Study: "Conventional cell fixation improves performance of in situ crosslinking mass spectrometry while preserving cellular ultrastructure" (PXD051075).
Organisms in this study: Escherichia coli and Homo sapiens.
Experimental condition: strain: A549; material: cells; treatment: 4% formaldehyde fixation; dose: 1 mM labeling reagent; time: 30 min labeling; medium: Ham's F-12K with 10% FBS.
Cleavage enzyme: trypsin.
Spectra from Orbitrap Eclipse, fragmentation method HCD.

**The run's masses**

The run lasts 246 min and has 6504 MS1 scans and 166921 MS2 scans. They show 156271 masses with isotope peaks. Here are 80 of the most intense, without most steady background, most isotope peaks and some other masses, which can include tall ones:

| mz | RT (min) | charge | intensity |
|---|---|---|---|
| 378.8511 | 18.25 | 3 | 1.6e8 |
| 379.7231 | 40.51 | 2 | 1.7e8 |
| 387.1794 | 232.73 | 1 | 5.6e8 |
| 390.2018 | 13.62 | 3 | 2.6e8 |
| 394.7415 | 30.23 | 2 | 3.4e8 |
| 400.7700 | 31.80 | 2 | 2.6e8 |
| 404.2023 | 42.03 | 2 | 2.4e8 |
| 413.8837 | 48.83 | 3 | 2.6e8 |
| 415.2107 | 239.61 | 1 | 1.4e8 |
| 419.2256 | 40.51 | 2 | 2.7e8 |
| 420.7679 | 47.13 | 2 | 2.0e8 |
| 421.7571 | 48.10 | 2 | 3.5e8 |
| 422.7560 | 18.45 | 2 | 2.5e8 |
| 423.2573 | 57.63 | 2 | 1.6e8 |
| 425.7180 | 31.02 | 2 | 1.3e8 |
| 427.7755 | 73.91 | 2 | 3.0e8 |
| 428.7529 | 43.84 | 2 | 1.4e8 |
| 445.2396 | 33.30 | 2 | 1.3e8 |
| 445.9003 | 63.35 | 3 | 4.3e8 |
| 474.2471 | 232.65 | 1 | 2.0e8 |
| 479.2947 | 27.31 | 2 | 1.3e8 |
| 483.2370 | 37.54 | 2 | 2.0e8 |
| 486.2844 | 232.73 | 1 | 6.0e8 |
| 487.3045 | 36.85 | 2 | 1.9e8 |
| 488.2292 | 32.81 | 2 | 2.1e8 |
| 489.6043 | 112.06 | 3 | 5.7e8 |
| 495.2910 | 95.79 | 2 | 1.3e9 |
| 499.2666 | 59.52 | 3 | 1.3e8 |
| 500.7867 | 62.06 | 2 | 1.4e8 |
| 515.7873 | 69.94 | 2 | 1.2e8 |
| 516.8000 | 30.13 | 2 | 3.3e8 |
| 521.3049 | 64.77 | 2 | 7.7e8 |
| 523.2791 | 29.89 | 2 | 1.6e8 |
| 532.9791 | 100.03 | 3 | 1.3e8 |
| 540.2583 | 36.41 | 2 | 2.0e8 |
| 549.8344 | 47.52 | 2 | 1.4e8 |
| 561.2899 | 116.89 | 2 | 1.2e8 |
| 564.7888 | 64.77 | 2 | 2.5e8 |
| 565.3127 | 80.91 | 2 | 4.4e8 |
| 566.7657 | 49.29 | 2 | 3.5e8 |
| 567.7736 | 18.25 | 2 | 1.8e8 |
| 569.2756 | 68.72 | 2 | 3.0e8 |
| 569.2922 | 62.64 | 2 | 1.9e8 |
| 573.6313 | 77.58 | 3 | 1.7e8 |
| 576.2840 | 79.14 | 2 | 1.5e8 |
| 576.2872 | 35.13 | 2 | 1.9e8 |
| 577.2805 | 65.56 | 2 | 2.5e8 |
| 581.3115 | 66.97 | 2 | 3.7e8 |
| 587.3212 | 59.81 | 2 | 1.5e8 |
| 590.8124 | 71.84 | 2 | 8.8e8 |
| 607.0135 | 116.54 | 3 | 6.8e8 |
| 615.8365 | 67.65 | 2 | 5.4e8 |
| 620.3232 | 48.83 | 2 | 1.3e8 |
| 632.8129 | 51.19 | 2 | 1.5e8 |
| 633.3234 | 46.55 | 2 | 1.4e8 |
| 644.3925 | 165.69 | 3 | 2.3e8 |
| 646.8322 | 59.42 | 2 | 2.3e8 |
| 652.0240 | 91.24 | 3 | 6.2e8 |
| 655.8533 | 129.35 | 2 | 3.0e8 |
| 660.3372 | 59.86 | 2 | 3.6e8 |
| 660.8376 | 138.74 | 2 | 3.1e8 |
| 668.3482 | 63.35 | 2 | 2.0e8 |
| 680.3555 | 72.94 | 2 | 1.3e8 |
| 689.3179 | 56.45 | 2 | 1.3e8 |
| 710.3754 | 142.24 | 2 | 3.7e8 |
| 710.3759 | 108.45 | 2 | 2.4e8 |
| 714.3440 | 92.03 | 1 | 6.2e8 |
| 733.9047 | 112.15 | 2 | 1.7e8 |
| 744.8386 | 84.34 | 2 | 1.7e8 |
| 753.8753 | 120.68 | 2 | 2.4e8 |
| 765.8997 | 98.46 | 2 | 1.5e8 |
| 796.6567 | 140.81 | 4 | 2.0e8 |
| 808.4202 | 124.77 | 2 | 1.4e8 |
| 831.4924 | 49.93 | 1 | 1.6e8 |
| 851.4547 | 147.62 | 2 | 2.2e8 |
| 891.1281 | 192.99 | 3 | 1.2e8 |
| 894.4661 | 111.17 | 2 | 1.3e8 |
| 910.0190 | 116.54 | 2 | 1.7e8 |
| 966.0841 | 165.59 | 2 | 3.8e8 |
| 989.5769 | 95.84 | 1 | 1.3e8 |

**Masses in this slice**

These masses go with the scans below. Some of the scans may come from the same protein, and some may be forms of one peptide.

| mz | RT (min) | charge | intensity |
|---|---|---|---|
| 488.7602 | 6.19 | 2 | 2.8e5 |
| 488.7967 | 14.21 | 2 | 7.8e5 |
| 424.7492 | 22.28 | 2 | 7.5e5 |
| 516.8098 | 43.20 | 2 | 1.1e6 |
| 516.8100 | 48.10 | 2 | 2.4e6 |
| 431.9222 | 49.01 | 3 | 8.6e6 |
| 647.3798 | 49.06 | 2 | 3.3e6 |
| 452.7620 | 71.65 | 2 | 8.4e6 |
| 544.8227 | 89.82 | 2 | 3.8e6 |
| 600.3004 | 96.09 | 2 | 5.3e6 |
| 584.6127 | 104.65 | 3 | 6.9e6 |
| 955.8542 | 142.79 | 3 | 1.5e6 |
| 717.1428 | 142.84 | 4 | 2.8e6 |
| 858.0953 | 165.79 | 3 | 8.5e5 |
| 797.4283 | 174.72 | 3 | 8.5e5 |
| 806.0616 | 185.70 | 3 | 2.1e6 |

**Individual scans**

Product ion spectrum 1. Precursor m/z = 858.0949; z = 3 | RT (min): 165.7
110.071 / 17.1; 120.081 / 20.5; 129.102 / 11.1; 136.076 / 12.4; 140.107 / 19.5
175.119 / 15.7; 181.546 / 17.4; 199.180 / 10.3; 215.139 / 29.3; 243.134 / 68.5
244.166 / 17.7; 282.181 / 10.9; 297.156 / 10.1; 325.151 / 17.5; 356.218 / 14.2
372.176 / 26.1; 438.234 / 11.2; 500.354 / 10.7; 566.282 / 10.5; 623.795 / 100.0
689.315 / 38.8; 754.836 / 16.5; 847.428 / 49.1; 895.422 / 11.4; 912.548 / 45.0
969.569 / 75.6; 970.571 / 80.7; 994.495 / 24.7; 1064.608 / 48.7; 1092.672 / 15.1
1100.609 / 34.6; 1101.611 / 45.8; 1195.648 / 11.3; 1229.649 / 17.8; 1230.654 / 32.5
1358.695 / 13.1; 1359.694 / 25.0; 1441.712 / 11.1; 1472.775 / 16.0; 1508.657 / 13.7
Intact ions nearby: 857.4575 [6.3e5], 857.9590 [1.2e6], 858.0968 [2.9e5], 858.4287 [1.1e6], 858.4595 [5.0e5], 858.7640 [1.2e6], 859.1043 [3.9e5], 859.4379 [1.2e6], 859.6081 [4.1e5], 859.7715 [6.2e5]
Identified fragments:
110.071,immonium H
120.081,b2-17^2
129.102,y1-18
136.076,immonium Y
566.282,b9^2
623.795,b10^2
689.315,b11^2
754.836,b12^2
847.428,b7
895.422,b14^2
994.495,b8
1064.608,y8
1195.648,y9
1441.712,y11
1508.657,b12
Leading candidate: RVFITDDFHDMMPK(+56.03)YLNFVK
Certainty: 35%
Source protein: Endoplasmin (HSP90B1, P14625), if the peptide is right

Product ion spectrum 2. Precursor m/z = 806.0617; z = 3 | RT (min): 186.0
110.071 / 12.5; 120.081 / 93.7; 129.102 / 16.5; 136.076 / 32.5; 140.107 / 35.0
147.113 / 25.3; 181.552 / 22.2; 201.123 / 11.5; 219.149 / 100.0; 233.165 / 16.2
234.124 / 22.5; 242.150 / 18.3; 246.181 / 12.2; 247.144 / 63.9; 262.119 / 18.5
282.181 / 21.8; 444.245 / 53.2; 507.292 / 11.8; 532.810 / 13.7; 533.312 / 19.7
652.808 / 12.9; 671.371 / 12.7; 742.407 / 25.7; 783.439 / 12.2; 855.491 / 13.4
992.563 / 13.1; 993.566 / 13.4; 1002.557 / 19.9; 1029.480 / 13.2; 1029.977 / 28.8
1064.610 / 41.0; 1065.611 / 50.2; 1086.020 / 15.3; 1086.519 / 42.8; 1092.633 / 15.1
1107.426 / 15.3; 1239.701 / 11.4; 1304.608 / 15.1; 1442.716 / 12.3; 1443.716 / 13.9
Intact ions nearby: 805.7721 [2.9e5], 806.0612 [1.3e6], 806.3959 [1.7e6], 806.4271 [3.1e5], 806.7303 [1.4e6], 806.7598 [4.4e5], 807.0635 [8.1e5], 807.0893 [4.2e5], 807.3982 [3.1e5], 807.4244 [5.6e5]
Identified fragments:
110.071,immonium H
120.081,immonium F
129.102,y1-18
136.076,immonium Y
147.113,y1
219.149,a2
234.124,int(NF-28)
246.181,y2
247.144,b2
262.119,int(NF)
282.181,int(PK(+56.03))
507.292,y4
532.810,y8^2
783.439,y6
1064.610,y8
1065.611,y8 M+1
Leading candidate: VFITDDFHDMMPK(+56.03)YLNFVK
Certainty: 40%
Source protein: Endoplasmin (HSP90B1, P14625), if the peptide is right

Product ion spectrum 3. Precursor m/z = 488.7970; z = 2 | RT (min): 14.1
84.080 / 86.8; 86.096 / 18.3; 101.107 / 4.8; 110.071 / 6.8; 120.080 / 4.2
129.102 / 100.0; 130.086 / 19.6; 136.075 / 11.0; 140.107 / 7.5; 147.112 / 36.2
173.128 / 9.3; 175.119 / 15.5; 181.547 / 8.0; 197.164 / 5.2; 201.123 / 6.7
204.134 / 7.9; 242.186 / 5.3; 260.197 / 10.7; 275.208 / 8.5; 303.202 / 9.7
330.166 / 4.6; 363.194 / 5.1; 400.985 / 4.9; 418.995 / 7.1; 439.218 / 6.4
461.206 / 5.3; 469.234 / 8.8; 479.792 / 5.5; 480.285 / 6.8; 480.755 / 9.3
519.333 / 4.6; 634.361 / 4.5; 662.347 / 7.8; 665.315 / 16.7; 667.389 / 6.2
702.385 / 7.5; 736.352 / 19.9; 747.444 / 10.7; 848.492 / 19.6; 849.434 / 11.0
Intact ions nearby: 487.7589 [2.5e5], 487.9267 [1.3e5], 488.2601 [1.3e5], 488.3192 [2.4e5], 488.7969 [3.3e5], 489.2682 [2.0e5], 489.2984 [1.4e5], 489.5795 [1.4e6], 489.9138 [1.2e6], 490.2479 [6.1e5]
Identified fragments:
84.080,immonium K-17
86.096,immonium L/I
101.107,a1
129.102,y1-18
130.086,y1-17
147.112,y1
275.208,y2
330.166,int(TLD)
461.206,int(TLDM)
479.792,precursor-18^2
480.285,precursor-17^2
519.333,y4
634.361,y5
702.385,b6
747.444,y6
848.492,y7
Leading candidate: KTLDMIKK
Certainty: 99%
Source protein: Endoplasmin (HSP90B1, P14625) (or a close relative)
Likely interfering peptide: KLAPEYEK, 2+, precursor 489.27. Ions: b2 242.186, y3 439.218, y5 665.315, y6 736.352, y7 849.434

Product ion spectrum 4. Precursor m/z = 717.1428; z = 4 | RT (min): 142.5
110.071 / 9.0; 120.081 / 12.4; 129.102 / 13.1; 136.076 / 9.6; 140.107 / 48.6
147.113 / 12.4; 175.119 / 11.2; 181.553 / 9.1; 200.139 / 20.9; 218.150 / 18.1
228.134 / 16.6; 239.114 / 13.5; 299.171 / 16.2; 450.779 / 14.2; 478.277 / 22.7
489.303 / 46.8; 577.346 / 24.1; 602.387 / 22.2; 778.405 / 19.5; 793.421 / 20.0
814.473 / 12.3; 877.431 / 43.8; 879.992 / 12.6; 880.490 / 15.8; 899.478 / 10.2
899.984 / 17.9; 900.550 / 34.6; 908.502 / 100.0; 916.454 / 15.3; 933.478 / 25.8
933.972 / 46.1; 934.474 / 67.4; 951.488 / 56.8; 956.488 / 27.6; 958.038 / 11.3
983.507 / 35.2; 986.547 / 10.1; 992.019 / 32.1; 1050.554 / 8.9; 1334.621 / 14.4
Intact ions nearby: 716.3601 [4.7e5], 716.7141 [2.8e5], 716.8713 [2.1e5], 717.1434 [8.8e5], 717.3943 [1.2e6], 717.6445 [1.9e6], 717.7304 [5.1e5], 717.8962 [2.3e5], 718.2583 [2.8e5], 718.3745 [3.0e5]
Identified fragments:
110.071,immonium H
129.102,y1-18
147.113,y1
200.139,a2
218.150,y2
228.134,b2
299.171,int(K(+56.03)N)
450.779,y8^2
478.277,b4
489.303,y5
577.346,b5
602.387,y6
793.421,b7
814.473,y14^2
877.431,b16^2
879.992,y15^2
880.490,y15^2 M+1
899.984,y16-17^2
900.550,y8
908.502,y16^2
933.478,b9-18
933.972,b17^2
934.474,b17^2 M+1
951.488,b9
958.038,y17^2
983.507,b18^2
986.547,y18^2
1050.554,b10
Leading candidate: NLLHVTDTGVGMTREELVK(+56.03)NLGTIAK
Certainty: 90%
Source protein: Endoplasmin (HSP90B1, P14625)

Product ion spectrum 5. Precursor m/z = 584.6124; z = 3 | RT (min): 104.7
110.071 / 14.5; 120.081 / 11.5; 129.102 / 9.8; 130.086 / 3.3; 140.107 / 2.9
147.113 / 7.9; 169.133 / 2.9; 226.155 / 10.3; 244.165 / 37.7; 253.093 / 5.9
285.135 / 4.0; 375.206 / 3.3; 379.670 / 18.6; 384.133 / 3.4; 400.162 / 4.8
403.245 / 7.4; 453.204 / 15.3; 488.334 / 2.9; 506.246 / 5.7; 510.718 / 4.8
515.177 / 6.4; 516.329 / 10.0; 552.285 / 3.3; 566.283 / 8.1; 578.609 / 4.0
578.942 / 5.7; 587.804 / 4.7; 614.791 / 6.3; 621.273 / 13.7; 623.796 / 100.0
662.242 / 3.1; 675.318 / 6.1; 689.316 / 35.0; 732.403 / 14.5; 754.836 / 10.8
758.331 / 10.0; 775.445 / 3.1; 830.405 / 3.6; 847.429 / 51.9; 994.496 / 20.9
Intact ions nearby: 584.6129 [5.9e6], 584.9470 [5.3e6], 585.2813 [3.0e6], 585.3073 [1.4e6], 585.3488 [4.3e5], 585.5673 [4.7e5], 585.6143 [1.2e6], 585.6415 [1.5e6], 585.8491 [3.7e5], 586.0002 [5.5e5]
Identified fragments:
110.071,immonium H
120.081,b2-17^2
129.102,y1-18
130.086,y1-17
147.113,y1
226.155,y2-18
244.165,y2
253.093,int(HD)
285.135,int(FH)
375.206,y3
379.670,y6^2
384.133,int(HDM)
400.162,int(DFH)
403.245,b3
453.204,y7^2
488.334,a4
506.246,y4
510.718,y8^2
515.177,int(HDMM)
516.329,b4
566.283,b9^2
578.609,precursor-18^3
578.942,precursor-17^3
614.791,b10-18^2
621.273,y5
623.796,b10^2
689.316,b11^2
732.403,b6
754.836,b12^2
758.331,y6
830.405,b7-17
847.429,b7
994.496,b8
Leading candidate: RVFITDDFHDMMPK
Certainty: 99%
Source protein: Endoplasmin (HSP90B1, P14625)

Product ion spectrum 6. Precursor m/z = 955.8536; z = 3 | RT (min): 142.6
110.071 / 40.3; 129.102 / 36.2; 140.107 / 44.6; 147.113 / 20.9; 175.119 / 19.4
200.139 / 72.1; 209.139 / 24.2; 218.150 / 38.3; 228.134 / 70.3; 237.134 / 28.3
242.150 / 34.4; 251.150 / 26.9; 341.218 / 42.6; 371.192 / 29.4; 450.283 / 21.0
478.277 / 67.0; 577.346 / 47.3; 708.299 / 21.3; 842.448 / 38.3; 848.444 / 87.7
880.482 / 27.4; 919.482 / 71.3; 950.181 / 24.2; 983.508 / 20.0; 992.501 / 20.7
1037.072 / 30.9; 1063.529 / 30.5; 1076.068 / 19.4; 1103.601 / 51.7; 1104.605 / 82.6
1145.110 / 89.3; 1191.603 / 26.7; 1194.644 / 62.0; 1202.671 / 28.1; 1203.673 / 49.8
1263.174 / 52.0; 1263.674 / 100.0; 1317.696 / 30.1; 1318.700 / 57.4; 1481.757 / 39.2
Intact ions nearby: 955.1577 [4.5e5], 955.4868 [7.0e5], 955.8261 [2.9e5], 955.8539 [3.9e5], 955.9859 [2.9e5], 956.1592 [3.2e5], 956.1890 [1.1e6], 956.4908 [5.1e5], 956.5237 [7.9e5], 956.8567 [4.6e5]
Same neutral mass and time as scan 4, whose b2, b4, b5, b18^2 and y2 are here too. So this is probably the same peptide, although on its own this scan gives no match.
Identified fragments: none
Leading candidate: unassigned

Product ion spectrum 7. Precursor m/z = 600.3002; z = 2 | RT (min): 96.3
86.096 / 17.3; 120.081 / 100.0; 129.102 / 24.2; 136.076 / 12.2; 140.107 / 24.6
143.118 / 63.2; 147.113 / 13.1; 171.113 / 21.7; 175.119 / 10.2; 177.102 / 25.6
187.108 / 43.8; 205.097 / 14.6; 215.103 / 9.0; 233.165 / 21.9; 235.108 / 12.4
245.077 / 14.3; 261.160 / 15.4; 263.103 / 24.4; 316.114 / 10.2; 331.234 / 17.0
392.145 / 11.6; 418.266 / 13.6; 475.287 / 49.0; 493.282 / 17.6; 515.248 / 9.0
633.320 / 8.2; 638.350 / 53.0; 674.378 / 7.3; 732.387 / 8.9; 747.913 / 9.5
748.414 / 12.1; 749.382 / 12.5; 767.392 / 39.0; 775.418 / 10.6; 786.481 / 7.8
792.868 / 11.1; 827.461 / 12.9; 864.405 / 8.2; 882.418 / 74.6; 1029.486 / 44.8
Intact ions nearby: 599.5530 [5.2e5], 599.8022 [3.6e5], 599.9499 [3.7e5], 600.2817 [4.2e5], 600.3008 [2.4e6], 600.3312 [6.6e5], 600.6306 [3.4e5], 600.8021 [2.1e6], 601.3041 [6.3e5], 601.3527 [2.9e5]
Identified fragments:
86.096,immonium L/I
120.081,immonium F
129.102,y1-18
136.076,immonium Y
143.118,a2
147.113,y1
171.113,b2
233.165,int(LF-28)
235.108,int(FD-28)
245.077,int(DE)
261.160,int(LF)
263.103,int(FD)
331.234,y2
392.145,int(FDE)
418.266,y3
475.287,y4
515.248,y8^2
638.350,y5
749.382,y6-18
767.392,y6
864.405,y7-18
882.418,y7
1029.486,y8
Leading candidate: GLFDEYGSK(+56.03)K
Certainty: 90%
Source protein: Endoplasmin (HSP90B1, P14625) (or a close relative)

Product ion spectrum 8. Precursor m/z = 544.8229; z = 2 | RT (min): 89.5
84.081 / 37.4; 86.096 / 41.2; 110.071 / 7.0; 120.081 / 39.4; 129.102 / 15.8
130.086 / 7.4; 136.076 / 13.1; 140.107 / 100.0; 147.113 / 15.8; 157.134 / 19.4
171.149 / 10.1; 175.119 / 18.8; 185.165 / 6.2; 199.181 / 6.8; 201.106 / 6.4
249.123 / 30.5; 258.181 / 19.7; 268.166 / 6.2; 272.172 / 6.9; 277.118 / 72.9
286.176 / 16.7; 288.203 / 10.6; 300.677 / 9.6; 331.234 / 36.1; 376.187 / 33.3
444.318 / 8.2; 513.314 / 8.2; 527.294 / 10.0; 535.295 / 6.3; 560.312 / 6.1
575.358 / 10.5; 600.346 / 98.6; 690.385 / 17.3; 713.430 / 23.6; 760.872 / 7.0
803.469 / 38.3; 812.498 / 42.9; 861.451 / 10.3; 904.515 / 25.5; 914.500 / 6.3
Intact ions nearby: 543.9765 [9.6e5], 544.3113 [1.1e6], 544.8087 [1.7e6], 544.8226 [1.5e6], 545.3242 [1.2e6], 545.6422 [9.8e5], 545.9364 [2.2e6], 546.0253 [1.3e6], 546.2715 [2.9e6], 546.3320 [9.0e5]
Identified fragments:
84.081,immonium K-17
86.096,immonium L/I
129.102,y1-18
130.086,y1-17
147.113,y1
157.134,a1
258.181,a2
268.166,b2-18
286.176,b2
331.234,y2
444.318,y3
575.358,y4
690.385,y5
803.469,y6
904.515,y7
Leading candidate: K(+56.03)TLDMIK(+56.03)K
Certainty: 85%
Source protein: Endoplasmin (HSP90B1, P14625) (or a close relative)

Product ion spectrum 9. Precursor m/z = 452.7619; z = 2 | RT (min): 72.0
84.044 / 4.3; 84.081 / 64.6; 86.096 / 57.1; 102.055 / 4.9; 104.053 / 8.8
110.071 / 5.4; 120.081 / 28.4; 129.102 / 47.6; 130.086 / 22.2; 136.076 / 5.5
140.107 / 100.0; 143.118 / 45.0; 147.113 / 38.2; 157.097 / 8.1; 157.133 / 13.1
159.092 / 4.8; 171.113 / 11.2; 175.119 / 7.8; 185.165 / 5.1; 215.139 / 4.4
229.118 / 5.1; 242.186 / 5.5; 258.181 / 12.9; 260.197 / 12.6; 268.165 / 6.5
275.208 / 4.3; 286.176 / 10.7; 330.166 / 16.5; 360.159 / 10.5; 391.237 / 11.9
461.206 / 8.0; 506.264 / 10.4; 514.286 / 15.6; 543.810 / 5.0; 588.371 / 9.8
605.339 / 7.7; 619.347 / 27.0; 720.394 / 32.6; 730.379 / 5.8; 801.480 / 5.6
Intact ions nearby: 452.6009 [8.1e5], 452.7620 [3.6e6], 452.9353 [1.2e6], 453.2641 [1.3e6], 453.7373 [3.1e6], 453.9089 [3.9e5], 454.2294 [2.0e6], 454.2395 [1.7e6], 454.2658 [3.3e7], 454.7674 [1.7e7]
Relative to scan 8, this peptide measures about 184.12 Da lighter. The peaks in common include scan 8's b2 and y1. Moved by the same mass: scan 8's y3 to 260.197 (y2 here), y4 to 391.237 (y3 here), y5 to 506.264 (y4 here), y6 to 619.347 (y5 here), y7 to 720.394 (y6 here).
Identified fragments:
84.081,immonium K-17
86.096,immonium L/I
104.053,immonium M
129.102,y1-18
130.086,y1-17
147.113,y1
157.133,a1
242.186,y2-18
258.181,a2
260.197,y2
268.165,b2-18
286.176,b2
330.166,int(TLD)
360.159,int(LDM)
391.237,y3
461.206,int(TLDM)
506.264,y4
514.286,b4
619.347,y5
720.394,y6
Leading candidate: K(+56.03)TLDMIK
Certainty: 60%
Alternatives: (+56.03)-KTLDMIK, probability 25%
The doubt is over which residue is modified.
Source protein: Endoplasmin (HSP90B1, P14625) (or a close relative)

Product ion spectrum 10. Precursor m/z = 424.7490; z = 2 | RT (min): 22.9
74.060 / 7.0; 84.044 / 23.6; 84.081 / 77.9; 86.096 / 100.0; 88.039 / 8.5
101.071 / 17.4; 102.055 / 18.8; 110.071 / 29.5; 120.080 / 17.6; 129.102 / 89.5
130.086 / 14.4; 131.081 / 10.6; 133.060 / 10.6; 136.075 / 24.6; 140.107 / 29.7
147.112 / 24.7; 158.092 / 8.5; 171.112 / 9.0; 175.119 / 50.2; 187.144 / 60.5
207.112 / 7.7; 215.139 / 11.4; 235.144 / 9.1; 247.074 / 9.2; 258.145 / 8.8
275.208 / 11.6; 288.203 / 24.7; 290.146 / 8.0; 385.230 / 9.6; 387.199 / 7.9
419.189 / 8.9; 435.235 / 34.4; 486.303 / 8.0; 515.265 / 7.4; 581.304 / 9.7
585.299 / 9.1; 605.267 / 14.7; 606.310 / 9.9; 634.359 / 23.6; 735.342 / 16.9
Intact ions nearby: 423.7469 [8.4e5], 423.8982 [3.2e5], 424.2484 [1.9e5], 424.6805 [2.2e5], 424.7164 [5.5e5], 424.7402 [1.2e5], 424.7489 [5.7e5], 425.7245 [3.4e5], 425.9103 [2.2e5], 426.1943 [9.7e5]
Compared with scan 3, this peptide measures about 128.10 Da lighter. Shared peaks include scan 3's y1, y2 and y5.
Identified fragments:
74.060,a1
84.081,immonium K-17
86.096,immonium L/I
88.039,immonium D
129.102,y1-18
130.086,y1-17
147.112,y1
187.144,a2
215.139,b2
275.208,y2
634.359,y5
Leading candidate: TLDMIKK
Certainty: 95%
Source protein: Endoplasmin (HSP90B1, P14625) (or a close relative)

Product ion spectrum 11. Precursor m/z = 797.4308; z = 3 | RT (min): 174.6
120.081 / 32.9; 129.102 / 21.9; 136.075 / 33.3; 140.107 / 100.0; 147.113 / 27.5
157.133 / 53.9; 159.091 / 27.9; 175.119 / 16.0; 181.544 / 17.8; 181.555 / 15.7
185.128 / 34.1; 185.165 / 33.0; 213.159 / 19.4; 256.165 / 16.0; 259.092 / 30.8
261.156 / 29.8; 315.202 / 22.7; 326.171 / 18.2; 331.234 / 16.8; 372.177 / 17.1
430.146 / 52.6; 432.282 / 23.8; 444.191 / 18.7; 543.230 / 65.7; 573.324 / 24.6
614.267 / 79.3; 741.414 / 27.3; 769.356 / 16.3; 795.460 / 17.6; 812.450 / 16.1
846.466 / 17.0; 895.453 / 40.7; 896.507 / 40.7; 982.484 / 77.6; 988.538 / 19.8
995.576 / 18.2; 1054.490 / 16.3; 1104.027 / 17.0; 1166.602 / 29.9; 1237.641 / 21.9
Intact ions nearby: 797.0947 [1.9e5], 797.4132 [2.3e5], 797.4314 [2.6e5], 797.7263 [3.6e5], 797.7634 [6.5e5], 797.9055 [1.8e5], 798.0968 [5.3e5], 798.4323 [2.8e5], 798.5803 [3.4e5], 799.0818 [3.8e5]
Identified fragments:
120.081,immonium F
129.102,y1-18
147.113,y1
259.092,b2
261.156,y2
372.177,b3
895.453,y8
982.484,y9
1166.602,y10
1237.641,y11
Leading candidate: EELVK(+56.03)NLGTIAK(+56.03)SGTSEFLNK
Certainty: 35%
Source protein: Endoplasmin (HSP90B1, P14625), if the peptide is right

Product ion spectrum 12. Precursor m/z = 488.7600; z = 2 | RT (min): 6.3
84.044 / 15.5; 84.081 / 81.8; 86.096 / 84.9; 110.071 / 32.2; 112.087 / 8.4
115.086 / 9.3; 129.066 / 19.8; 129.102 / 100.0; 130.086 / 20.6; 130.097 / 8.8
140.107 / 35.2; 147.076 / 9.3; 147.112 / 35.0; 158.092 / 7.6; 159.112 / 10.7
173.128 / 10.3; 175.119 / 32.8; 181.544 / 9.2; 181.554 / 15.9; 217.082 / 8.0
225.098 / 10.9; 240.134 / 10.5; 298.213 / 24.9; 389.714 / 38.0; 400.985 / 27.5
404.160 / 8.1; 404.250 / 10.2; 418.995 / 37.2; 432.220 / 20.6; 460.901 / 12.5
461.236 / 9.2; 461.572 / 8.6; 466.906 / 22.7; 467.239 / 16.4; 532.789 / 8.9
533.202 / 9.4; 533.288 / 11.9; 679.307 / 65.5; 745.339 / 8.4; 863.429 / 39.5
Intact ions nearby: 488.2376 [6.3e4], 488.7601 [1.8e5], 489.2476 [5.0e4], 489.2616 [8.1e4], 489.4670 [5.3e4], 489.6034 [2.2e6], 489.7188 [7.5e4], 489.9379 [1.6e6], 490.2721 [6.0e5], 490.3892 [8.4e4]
Identified fragments:
84.044,immonium E-18
84.081,immonium K-17
86.096,immonium L/I
129.102,y1-18
130.086,y1-17
147.112,y1
298.213,b2
404.160,int(C(+57.02)DK)
404.250,y3
432.220,y6^2
533.202,int(C(+57.02)DKE)
679.307,y5
863.429,y6
Leading candidate: IK(+56.03)C(+57.02)DKEK
Certainty: 90%
Source protein: Endoplasmin (HSP90B1, P14625)

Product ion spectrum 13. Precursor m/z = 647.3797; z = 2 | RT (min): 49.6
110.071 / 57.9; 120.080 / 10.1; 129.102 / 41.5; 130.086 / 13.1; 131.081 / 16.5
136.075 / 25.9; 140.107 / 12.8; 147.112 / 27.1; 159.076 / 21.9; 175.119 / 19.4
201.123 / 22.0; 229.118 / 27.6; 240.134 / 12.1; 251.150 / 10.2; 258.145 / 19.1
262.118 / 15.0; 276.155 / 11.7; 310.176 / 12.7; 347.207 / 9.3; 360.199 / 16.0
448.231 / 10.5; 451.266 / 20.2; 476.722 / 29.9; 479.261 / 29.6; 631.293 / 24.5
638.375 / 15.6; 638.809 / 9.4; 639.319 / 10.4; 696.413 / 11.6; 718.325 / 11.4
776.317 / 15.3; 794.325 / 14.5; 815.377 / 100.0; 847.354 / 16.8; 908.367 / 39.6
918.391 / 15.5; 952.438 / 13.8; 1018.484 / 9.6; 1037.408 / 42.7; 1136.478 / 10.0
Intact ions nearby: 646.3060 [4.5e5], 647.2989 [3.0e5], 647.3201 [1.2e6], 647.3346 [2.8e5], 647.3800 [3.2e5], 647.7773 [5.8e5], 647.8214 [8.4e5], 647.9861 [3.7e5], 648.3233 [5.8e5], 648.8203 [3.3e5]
Identified fragments: none
Leading candidate: unknown

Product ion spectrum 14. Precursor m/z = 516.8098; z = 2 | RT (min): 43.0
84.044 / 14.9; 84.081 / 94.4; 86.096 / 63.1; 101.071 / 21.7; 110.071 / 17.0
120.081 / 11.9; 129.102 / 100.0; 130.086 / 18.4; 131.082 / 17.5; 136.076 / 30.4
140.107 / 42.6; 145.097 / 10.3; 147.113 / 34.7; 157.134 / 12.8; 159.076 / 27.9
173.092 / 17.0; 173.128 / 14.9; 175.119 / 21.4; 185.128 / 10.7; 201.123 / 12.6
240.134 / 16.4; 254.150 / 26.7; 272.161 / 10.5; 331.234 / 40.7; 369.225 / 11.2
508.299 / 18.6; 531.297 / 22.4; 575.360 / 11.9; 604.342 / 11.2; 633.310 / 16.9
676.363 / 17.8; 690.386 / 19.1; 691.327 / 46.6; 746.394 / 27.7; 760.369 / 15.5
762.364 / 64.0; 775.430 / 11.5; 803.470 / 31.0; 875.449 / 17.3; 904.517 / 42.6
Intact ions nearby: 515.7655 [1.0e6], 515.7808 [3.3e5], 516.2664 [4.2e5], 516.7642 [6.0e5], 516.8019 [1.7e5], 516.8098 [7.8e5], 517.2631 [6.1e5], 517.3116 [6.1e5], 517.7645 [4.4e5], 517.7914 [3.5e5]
Against scan 8, the neutral mass is about 56.03 Da lighter. The peaks in common include scan 8's y1, y2, y4, y5, y6 and y7.
Identified fragments:
84.081,immonium K-17
86.096,immonium L/I
129.102,y1-18
130.086,y1-17
147.113,y1
331.234,y2
508.299,precursor-17^2
575.360,y4
690.386,y5
803.470,y6
904.517,y7
Leading candidate: KTLDMIK(+56.03)K
Certainty: 90%
Source protein: Endoplasmin (HSP90B1, P14625) (or a close relative)

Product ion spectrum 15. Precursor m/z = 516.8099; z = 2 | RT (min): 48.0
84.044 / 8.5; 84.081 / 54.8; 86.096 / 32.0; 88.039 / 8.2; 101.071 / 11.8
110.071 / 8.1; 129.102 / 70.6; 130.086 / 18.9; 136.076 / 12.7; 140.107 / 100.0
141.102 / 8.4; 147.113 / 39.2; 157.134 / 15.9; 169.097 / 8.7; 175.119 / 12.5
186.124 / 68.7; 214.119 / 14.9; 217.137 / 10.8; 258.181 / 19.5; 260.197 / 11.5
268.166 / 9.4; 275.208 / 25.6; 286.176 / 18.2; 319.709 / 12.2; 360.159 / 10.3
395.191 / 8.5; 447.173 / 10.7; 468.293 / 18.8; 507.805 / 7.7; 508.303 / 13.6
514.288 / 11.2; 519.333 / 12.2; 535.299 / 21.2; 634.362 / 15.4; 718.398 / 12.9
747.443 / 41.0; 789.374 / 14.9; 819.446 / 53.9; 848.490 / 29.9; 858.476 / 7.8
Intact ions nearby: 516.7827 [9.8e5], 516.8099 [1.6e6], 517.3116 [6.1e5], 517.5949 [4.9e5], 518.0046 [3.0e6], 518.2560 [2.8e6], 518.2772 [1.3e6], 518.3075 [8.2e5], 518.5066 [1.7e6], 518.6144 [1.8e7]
Compared with scan 8, this peptide measures about 56.03 Da lighter. Shared peaks include that scan's b2 and y1. Shifted by that mass: that scan's y2 to 275.208, y4 to 519.333, y5 to 634.362, y6 to 747.443, y7 to 848.490.
Identified fragments:
84.081,immonium K-17
86.096,immonium L/I
88.039,immonium D
129.102,y1-18
130.086,y1-17
147.113,y1
157.134,a1
258.181,a2
268.166,b2-18
275.208,y2
286.176,b2
360.159,int(LDM)
507.805,precursor-18^2
514.288,b4
519.333,y4
634.362,y5
747.443,y6
848.490,y7
Leading candidate: K(+56.03)TLDMIKK
Certainty: 85%
Alternatives: (+56.03)-KTLDMIKK, probability 5%
The doubt is over which residue is modified.
Source protein: Endoplasmin (HSP90B1, P14625) (or a close relative)

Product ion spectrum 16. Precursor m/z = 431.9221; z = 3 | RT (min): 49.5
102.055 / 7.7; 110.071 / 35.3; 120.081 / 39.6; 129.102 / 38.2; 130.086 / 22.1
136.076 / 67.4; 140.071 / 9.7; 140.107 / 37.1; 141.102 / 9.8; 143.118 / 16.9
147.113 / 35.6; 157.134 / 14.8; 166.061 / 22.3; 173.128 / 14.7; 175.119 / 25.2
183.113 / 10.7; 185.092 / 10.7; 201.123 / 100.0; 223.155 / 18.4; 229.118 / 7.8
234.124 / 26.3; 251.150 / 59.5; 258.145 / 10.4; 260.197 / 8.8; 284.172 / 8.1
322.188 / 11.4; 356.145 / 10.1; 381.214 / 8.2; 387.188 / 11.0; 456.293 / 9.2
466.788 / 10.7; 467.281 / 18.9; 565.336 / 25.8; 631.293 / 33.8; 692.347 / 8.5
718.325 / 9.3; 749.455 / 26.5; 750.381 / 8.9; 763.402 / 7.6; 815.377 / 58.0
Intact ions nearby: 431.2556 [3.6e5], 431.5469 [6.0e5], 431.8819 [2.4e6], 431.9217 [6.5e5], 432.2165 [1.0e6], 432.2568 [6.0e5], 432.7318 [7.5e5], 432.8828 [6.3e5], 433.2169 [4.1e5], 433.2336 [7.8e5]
Identified fragments:
102.055,a1
110.071,immonium H
129.102,y1-18
130.086,y1-17
147.113,y1
260.197,y2
467.281,y7-17^2
Leading candidate: ETLQQHK(+56.03)LLK
Certainty: 35%
Alternatives: HLAAVEERKIK, probability 10%
Different peptides fit this precursor.
Source protein: Endoplasmin (HSP90B1, P14625) (or a close relative), if the peptide is right

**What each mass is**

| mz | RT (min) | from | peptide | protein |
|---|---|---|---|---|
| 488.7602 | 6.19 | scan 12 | IK(+56.03)C(+57.02)DKEK | HSP90B1 |
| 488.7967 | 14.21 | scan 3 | KTLDMIKK | HSP90B1 (or a close relative) |
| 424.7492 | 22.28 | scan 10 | TLDMIKK | HSP90B1 (or a close relative) |
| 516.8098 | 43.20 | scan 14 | KTLDMIK(+56.03)K | HSP90B1 (or a close relative) |
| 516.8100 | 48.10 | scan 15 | K(+56.03)TLDMIKK (site uncertain) | HSP90B1 (or a close relative) |
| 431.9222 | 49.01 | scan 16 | ETLQQHK(+56.03)LLK (only a guess) | HSP90B1 (or a close relative), if the peptide is right |
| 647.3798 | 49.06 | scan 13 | unlabelled | - |
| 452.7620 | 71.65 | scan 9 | K(+56.03)TLDMIK (site uncertain) | HSP90B1 (or a close relative) |
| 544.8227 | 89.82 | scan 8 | K(+56.03)TLDMIK(+56.03)K | HSP90B1 (or a close relative) |
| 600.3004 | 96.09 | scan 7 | GLFDEYGSK(+56.03)K | HSP90B1 (or a close relative) |
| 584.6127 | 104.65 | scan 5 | RVFITDDFHDMMPK | HSP90B1 |
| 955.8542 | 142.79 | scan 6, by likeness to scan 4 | NLLHVTDTGVGMTREELVK(+56.03)NLGTIAK | HSP90B1 |
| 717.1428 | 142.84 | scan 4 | NLLHVTDTGVGMTREELVK(+56.03)NLGTIAK | HSP90B1 |
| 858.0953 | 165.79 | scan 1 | RVFITDDFHDMMPK(+56.03)YLNFVK (only a guess) | HSP90B1, if the peptide is right |
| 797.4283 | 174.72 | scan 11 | EELVK(+56.03)NLGTIAK(+56.03)SGTSEFLNK (only a guess) | HSP90B1, if the peptide is right |
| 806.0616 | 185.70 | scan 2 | VFITDDFHDMMPK(+56.03)YLNFVK (only a guess) | HSP90B1, if the peptide is right |

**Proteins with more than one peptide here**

- Scans 3, 4, 5, 7, 8, 9, 10, 12, 14 and 15: 7 peptides of Endoplasmin (HSP90B1, P14625). These scans cover residues 136-168, 396-405, 415-428 and 467-474 of its 803 residues. 4 of the peptides could also come from a close relative. Scans 1, 2, 11 and 16 may belong here too.